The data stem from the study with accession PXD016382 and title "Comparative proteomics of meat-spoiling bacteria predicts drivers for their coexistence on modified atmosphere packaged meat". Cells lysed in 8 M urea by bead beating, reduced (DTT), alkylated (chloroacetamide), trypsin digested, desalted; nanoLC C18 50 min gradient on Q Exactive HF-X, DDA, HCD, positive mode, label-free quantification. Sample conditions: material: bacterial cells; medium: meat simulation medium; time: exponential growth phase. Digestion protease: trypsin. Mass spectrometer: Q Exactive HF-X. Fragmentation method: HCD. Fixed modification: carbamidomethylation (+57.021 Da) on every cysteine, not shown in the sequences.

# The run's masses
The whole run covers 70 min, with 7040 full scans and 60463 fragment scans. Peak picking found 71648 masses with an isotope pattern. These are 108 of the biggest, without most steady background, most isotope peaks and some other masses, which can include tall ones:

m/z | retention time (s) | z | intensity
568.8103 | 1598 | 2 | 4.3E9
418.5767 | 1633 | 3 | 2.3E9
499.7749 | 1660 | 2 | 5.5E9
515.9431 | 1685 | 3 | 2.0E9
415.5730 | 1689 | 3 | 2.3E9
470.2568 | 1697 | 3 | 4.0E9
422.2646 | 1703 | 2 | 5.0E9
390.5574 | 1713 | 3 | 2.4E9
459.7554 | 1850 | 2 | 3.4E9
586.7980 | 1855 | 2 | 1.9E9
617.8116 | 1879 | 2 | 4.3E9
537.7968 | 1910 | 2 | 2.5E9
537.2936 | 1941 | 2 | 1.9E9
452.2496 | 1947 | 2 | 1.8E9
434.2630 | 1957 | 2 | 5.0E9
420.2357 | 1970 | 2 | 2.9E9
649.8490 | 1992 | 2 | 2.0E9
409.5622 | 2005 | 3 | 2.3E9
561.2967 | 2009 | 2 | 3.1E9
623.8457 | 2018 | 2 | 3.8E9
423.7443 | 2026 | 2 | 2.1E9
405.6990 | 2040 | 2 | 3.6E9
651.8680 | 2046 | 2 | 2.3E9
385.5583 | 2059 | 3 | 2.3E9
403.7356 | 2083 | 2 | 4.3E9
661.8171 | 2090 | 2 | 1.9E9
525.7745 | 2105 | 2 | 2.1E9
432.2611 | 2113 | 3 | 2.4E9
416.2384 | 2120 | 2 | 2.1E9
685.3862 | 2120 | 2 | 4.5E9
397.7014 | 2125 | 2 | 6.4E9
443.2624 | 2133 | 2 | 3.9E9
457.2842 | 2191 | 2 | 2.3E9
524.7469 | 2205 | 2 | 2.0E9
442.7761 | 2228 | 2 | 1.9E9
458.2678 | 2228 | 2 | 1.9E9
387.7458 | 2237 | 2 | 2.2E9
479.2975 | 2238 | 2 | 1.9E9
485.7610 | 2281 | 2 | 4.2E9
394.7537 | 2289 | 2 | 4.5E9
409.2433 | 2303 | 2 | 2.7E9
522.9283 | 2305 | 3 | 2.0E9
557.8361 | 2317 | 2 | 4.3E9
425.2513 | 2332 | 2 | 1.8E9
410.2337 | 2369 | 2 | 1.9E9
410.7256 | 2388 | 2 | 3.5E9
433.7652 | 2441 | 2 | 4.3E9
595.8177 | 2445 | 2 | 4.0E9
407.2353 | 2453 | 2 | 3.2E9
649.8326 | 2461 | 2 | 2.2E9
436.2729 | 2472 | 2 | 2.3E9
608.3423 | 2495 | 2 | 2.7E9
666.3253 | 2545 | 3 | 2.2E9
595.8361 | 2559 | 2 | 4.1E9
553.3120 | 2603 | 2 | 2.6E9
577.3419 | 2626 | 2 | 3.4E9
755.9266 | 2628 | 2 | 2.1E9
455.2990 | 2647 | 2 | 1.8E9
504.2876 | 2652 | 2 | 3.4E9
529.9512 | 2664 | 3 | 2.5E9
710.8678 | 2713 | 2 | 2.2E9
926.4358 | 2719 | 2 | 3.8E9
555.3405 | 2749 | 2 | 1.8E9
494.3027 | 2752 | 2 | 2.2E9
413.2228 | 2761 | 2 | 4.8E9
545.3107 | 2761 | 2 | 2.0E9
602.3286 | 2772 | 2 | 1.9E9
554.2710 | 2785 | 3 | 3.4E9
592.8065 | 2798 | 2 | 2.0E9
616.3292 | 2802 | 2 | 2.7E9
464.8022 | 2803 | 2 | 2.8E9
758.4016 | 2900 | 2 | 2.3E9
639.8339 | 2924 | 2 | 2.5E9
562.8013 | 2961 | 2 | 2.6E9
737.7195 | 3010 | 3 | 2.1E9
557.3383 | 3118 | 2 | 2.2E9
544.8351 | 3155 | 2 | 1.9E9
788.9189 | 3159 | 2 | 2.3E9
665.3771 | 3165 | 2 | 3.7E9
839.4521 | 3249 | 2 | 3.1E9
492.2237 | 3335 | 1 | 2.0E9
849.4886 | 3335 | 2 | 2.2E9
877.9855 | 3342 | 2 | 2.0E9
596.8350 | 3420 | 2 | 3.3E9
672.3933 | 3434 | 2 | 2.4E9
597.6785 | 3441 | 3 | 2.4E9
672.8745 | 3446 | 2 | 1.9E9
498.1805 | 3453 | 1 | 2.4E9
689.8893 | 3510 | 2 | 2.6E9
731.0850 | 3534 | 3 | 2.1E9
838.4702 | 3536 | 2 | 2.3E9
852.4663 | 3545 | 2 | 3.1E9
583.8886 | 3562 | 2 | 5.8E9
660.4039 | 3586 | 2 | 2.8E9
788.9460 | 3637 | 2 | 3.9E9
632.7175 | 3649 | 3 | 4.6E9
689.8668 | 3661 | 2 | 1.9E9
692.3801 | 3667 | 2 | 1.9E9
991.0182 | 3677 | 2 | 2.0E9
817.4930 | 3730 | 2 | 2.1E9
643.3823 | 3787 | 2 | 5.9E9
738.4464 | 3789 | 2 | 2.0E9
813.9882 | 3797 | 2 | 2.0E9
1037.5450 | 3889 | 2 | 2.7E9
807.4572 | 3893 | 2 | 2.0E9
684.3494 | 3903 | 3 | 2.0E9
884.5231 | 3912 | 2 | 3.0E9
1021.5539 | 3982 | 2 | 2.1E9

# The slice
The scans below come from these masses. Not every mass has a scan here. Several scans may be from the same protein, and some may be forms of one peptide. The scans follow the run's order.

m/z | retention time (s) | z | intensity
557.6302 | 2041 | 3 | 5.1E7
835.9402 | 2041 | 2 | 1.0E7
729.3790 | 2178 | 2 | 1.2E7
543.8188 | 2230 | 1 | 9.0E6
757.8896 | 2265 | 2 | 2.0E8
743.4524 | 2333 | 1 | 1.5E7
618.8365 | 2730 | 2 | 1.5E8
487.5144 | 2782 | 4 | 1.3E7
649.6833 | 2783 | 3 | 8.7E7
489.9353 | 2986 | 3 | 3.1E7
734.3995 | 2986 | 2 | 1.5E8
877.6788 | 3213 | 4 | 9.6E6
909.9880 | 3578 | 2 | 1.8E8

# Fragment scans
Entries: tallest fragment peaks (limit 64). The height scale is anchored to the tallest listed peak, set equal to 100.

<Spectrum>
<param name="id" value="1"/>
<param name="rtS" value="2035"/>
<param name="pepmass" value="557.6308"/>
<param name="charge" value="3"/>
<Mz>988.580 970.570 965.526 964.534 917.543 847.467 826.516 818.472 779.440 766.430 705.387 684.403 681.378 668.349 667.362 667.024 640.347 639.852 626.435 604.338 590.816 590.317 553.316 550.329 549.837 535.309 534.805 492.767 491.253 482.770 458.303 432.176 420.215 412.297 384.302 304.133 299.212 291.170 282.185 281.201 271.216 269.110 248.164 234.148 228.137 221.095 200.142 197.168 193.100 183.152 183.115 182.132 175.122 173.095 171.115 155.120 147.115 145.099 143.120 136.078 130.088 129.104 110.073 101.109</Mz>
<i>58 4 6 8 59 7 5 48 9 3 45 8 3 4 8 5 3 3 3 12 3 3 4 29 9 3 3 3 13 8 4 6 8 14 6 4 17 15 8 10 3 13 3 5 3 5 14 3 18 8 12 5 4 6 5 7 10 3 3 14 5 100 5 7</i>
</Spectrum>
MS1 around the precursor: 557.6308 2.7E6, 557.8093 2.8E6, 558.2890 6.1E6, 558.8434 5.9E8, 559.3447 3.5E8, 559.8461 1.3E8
Proposed peptide: GYTAVTNPTVNSYKR (fairly confident)
Source protein: Glutamine synthetase (glnA, A0A1D2LWE1)
Ions assigned: 101.109: immonium K, 136.078: immonium Y, 175.122: y1, 193.100: a2, 221.095: b2, 304.133: b3-H2O, 482.770: y8++, 535.309: y4-H2O, 553.316: y4, 590.317: y10++, 590.816: y10++ 13C, 639.852: y11++, 667.362: y5, 766.430: y6, 964.534: y8

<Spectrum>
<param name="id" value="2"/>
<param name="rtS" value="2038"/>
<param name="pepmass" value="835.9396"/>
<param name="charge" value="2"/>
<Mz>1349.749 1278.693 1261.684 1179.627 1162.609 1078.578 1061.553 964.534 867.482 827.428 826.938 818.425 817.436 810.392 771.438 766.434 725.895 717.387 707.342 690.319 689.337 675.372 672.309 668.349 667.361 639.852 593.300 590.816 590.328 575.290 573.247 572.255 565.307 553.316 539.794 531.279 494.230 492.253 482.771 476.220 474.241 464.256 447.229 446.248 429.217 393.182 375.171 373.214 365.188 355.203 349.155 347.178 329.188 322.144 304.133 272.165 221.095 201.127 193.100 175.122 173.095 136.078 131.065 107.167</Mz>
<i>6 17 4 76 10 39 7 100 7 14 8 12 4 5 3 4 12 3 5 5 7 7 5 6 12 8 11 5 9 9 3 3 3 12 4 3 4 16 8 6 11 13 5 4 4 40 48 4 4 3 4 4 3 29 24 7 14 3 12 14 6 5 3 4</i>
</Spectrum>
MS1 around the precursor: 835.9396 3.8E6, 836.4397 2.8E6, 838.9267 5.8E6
The same neutral mass as scan 1, at another charge and at about the same time. The peaks in common include that scan's b2, y1, y4, y5, y6, y8, y8++ and y11++.
Proposed peptide: GYTAVTNPTVNSYKR (confident)
Source protein: Glutamine synthetase (glnA, A0A1D2LWE1)
Ions assigned: 136.078: immonium Y, 173.095: internal TA, 175.122: y1, 193.100: a2, 201.127: internal VT, 221.095: b2, 272.165: internal TAV, 304.133: b3-H2O, 322.144: b3, 365.188: a4, 373.214: internal TAVT, 375.171: b4-H2O, 393.182: b4, 464.256: a5, 474.241: b5-H2O, 482.771: y8++, 492.253: b5, 531.279: y9-NH3++, 539.794: y9++, 553.316: y4, 565.307: a6, 575.290: b6-H2O, 593.300: b6, 639.852: y11++, 667.361: y5, 675.372: y12++, 689.337: b7-H2O, 690.319: b7-NH3, 707.342: b7, 717.387: y13-NH3++, 725.895: y13++, 766.434: y6, 826.938: parent-H2O++, 827.428: parent-NH3++, 867.482: y7, 964.534: y8, 1061.553: y9-NH3, 1078.578: y9, 1162.609: y10-NH3, 1179.627: y10, 1278.693: y11

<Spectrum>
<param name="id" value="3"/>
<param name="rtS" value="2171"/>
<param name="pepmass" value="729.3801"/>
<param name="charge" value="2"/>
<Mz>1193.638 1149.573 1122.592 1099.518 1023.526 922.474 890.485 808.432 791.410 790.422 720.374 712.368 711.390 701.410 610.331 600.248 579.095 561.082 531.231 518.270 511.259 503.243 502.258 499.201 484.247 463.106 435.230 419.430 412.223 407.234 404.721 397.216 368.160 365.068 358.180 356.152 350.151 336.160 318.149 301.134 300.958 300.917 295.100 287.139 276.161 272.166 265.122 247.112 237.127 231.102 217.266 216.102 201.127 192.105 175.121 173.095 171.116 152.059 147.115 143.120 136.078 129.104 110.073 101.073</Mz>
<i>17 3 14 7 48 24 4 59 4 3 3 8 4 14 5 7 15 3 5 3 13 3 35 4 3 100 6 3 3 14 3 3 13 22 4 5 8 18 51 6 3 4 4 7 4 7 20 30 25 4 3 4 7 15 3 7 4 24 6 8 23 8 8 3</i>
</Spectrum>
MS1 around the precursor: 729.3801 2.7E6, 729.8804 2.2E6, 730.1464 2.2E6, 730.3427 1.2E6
Proposed peptide: YTAVTNPTVNSYK (confident)
Source protein: Glutamine synthetase (glnA, A0A1D2LWE1)
Ions assigned: 129.104: y1-H2O, 136.078: immonium Y, 143.120: internal AV-CO, 147.115: y1, 171.116: internal AV, 173.095: internal TA, 201.127: internal VT, 216.102: internal TN, 237.127: a2, 247.112: b2-H2O, 265.122: b2, 272.166: internal TAV, 318.149: b3-H2O, 336.160: b3, 397.216: y3, 404.721: y7++, 407.234: a4, 412.223: internal VTNP, 435.230: b4, 511.259: y4, 518.270: b5-H2O, 610.331: y5, 720.374: parent-H2O++, 790.422: y7-H2O, 791.410: y7-NH3, 808.432: y7, 922.474: y8, 1023.526: y9, 1122.592: y10, 1193.638: y11

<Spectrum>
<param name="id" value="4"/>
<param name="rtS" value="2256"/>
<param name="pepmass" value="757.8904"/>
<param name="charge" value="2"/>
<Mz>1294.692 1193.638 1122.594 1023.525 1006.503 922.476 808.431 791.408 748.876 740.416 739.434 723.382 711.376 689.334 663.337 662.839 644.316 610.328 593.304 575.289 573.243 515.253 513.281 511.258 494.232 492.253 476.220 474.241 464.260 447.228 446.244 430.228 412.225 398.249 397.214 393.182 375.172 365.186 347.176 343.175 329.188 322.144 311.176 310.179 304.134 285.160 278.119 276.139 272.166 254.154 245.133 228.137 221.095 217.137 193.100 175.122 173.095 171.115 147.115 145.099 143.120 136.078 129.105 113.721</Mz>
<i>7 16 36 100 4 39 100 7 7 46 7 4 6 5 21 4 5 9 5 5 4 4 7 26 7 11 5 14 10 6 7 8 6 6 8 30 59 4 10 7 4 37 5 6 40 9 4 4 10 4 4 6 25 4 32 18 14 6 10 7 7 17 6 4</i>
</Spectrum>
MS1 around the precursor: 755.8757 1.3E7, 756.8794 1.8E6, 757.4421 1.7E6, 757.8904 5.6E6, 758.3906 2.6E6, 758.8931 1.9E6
Relative to scan 3, the neutral mass is about 57.02 Da heavier. Recurring here: scan 3's y3, y4, y5, y7, y8, y9, y10 and y11. Moved by the same mass: that scan's b2 to 322.144 (b3 here), b3 to 393.182 (b4 here), b4 to 492.253 (b5 here).
Proposed peptide: GYTAVTNPTVNSYK (confident)
Source protein: Glutamine synthetase (glnA, A0A1D2LWE1)
Ions assigned: 129.105: y1-H2O, 136.078: immonium Y, 143.120: internal AV-CO, 145.099: internal TA-CO, 147.115: y1, 171.115: internal AV, 173.095: internal TA, 193.100: a2, 221.095: b2, 254.154: internal TAV-H2O, 272.166: internal TAV, 304.134: b3-H2O, 310.179: y2, 322.144: b3, 365.186: a4, 375.172: b4-H2O, 393.182: b4, 397.214: y3, 412.225: internal VTNP, 464.260: a5, 474.241: b5-H2O, 492.253: b5, 494.232: y4-NH3, 511.258: y4, 575.289: b6-H2O, 593.304: b6, 610.328: y5, 689.334: b7-H2O, 711.376: y6, 748.876: parent-H2O++, 791.408: y7-NH3, 808.431: y7, 922.476: y8, 1006.503: y9-NH3, 1023.525: y9, 1122.594: y10, 1193.638: y11, 1294.692: y12

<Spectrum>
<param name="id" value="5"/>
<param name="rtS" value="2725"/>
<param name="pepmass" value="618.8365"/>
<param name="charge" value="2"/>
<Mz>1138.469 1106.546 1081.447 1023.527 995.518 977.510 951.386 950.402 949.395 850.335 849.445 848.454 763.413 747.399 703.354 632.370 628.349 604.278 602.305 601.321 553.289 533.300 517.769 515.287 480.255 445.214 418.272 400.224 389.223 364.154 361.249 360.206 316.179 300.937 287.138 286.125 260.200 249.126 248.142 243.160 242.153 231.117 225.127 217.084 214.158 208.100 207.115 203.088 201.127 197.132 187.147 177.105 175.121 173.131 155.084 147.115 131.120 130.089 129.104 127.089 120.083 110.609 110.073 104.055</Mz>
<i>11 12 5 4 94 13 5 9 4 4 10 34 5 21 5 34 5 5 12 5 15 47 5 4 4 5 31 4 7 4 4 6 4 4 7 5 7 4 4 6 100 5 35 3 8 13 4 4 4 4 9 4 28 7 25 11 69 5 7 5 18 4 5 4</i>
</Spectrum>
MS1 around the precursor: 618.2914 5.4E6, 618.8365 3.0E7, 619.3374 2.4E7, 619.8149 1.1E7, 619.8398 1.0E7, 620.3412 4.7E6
Proposed peptide: LQFTDVN[Deamidated]GTIK (confident)
Source protein: Glutamine synthetase (glnA, A0A1D2LWE1)
Ions assigned: 120.083: immonium F, 129.104: y1-H2O, 130.089: y1-NH3, 147.115: y1, 214.158: a2, 217.084: internal TD, 225.127: b2-NH3, 231.117: internal FT-H2O, 242.153: b2, 249.126: internal FT, 260.200: y2, 361.249: y3, 364.154: internal FTD, 389.223: b3, 418.272: y4, 515.287: y5-H2O, 533.300: y5, 553.289: y10-H2O++, 632.370: y6, 747.399: y7, 848.454: y8, 977.510: y9-H2O, 995.518: y9, 1106.546: y10-NH3

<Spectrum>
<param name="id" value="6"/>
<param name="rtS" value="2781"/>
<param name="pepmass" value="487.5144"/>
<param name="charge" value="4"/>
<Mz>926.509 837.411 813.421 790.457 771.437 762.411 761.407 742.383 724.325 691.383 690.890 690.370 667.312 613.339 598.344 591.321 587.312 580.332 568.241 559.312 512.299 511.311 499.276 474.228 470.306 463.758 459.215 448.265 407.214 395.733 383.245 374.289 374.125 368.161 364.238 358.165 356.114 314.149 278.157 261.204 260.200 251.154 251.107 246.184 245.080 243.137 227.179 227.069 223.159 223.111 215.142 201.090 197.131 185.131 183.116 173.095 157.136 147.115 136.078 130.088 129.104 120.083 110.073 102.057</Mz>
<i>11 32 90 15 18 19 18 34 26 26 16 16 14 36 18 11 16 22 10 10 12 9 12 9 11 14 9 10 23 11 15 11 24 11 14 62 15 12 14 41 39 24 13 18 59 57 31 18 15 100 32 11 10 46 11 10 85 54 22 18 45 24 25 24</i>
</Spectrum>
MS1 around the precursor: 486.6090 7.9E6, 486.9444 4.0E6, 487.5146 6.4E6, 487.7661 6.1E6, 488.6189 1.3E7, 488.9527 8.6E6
Proposed peptide: SYTKEDLLAIAETEHVK (confident)
Source protein: Glutamine synthetase (glnA, A0A1D2LWE1)
Ions assigned: 102.057: immonium E, 110.073: immonium H, 129.104: y1-H2O, 130.088: y1-NH3, 136.078: immonium Y, 147.115: y1, 223.111: a2, 246.184: y2, 251.107: b2, 358.165: internal EDL, 368.161: internal TEH, 383.245: y3, 407.214: y7++, 463.758: y8++, 474.228: internal TKED, 499.276: y9++, 613.339: y5, 724.325: b6, 742.383: y6, 813.421: y7, 837.411: b7, 926.509: y8

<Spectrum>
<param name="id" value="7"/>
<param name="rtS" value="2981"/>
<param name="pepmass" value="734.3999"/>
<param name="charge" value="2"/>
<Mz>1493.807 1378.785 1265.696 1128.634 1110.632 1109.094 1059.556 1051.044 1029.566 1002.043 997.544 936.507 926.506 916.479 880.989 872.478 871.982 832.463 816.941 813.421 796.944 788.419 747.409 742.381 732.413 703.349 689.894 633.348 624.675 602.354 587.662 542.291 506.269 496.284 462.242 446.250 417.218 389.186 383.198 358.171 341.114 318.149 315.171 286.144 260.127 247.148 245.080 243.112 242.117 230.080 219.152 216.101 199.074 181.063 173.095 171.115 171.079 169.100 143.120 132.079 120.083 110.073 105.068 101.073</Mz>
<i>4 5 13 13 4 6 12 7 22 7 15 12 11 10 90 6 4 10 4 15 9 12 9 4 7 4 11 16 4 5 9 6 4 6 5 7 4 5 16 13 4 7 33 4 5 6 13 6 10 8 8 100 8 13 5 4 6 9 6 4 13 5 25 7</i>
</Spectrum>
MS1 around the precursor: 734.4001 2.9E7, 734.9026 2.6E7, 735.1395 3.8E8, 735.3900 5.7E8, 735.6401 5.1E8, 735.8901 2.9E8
Compared with scan 6, this peptide measures about 479.24 Da lighter. The peaks in common include scan 6's y6, y7 and y8. Moved by the same mass: scan 6's b6 to 245.080 (b2 here).
Proposed peptide: EDLLAIAETEHVK (fairly confident)
Source protein: Glutamine synthetase (glnA, A0A1D2LWE1)
Ions assigned: 110.073: immonium H, 245.080: b2, 542.291: b5, 742.381: y6, 813.421: y7, 926.506: y8, 997.544: y9, 1110.632: y10
Likely co-fragmented peptide: SQVFSTAVDNQPAVDIHVLQGERPMAK/4 at m/z 735.14, with 216.101: b2, 315.171: b3, 446.250: y4, 462.242: b4, 602.354: y5, 788.419: y7, 916.479: y8, 1029.566: y9, 1128.634: y10, 1265.696: y11, 1378.785: y12, 1493.807: y13

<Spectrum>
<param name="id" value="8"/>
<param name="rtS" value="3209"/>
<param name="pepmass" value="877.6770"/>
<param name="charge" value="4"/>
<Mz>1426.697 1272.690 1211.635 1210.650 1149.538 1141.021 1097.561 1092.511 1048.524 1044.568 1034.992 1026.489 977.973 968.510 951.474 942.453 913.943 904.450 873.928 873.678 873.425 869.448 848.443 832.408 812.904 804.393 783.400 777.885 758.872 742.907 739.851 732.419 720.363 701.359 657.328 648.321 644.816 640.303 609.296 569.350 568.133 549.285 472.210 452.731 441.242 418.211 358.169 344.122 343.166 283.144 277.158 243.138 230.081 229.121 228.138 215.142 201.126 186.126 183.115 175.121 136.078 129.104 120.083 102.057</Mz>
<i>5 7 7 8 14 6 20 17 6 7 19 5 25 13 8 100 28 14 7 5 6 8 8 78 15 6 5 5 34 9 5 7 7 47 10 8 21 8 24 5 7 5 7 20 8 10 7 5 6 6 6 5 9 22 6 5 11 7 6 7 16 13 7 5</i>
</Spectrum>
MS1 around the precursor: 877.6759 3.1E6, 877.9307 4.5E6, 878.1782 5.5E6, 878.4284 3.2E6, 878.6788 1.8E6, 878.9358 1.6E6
Proposed peptide: LDENGKPTLELNDNAGYFDLAPTDLGENCRR (confident)
Source protein: Glutamine synthetase (glnA, A0A1D2LWE1)
Ions assigned: 102.057: immonium E, 120.083: immonium F, 136.078: immonium Y, 175.121: y1, 186.126: internal GK, 201.126: a2, 215.142: internal TL, 228.138: internal LN, 229.121: b2, 230.081: internal ND, 243.138: internal LE, 343.166: internal LND, 344.122: internal NDN, 358.169: b3, 441.242: internal PTLE, 452.731: y7++, 472.210: b4, 549.285: b10++, 609.296: y10++, 640.303: b6-NH3, 644.816: y11++, 657.328: b6, 701.359: y12++, 720.363: b13++, 758.872: y13++, 804.393: b15-NH3++, 812.904: b15++, 832.408: y14++, 873.425: parent-NH3++++, 873.678: parent-NH3++++ 13C, 873.928: parent-NH3++++ 13C2, 904.450: y7, 913.943: y15++, 942.453: y16++, 968.510: b9, 977.973: y17++, 1026.489: y18-NH3++, 1034.992: y18++, 1092.511: y19++, 1097.561: b10, 1141.021: y20-NH3++, 1149.538: y20++, 1210.650: b11

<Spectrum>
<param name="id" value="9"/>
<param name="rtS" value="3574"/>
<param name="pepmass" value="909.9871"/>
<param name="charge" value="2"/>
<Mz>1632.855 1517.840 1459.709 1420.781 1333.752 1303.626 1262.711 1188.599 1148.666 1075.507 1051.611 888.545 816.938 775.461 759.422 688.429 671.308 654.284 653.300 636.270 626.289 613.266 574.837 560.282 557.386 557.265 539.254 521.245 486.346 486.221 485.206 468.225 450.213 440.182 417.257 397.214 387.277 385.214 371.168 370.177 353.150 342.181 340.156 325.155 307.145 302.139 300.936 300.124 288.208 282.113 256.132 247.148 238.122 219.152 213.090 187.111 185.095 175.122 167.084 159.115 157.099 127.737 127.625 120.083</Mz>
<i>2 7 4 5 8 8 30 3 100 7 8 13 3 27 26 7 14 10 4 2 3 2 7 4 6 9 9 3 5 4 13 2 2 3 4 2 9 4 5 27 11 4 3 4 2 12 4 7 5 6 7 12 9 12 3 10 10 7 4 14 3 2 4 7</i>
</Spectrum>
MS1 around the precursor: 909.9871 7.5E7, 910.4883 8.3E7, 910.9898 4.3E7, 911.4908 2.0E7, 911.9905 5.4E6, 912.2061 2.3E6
Proposed peptide: SVDPSANPYLSMAVVLR (confident)
Source protein: Glutamine synthetase (glnA, A0A1D2LWE1)
Ions assigned: 157.099: internal PS-CO, 159.115: a2, 167.084: internal PS-H2O, 175.122: y1, 185.095: internal PS, 187.111: b2, 213.090: internal DP, 238.122: internal PSA-H2O, 256.132: internal PSA, 282.113: internal DPS-H2O, 288.208: y2, 300.124: internal DPS, 302.139: b3, 370.177: internal PSAN, 387.277: y3, 486.346: y4, 539.254: b6-H2O, 557.265: b6, 557.386: y5, 574.837: y10++, 653.300: b7-H2O, 654.284: b7-NH3, 671.308: b7, 688.429: y6, 759.422: y14++, 775.461: y7, 816.938: y15++, 888.545: y8, 1051.611: y9, 1148.666: y10, 1262.711: y11, 1333.752: y12, 1420.781: y13, 1517.840: y14, 1632.855: y15

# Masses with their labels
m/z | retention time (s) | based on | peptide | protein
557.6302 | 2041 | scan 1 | GYTAVTNPTVNSYKR | glnA
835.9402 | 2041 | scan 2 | GYTAVTNPTVNSYKR | glnA
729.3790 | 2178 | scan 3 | YTAVTNPTVNSYK | glnA
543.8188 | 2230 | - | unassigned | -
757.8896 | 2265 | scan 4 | GYTAVTNPTVNSYK | glnA
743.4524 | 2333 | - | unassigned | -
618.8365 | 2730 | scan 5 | LQFTDVN[Deamidated]GTIK | glnA
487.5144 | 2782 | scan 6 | SYTKEDLLAIAETEHVK | glnA
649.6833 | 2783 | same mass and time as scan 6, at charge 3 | SYTKEDLLAIAETEHVK | glnA
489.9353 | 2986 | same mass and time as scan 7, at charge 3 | EDLLAIAETEHVK | glnA
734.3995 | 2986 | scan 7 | EDLLAIAETEHVK | glnA
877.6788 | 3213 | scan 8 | LDENGKPTLELNDNAGYFDLAPTDLGENCRR | glnA
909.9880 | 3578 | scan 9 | SVDPSANPYLSMAVVLR | glnA

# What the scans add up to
- Scans 1, 2, 3, 4, 5, 6, 7, 8 and 9: 8 peptides of Glutamine synthetase (glnA, A0A1D2LWE1). These scans cover residues 2-18, 22-32, 139-169, 283-297 and 335-351 of its 443 residues.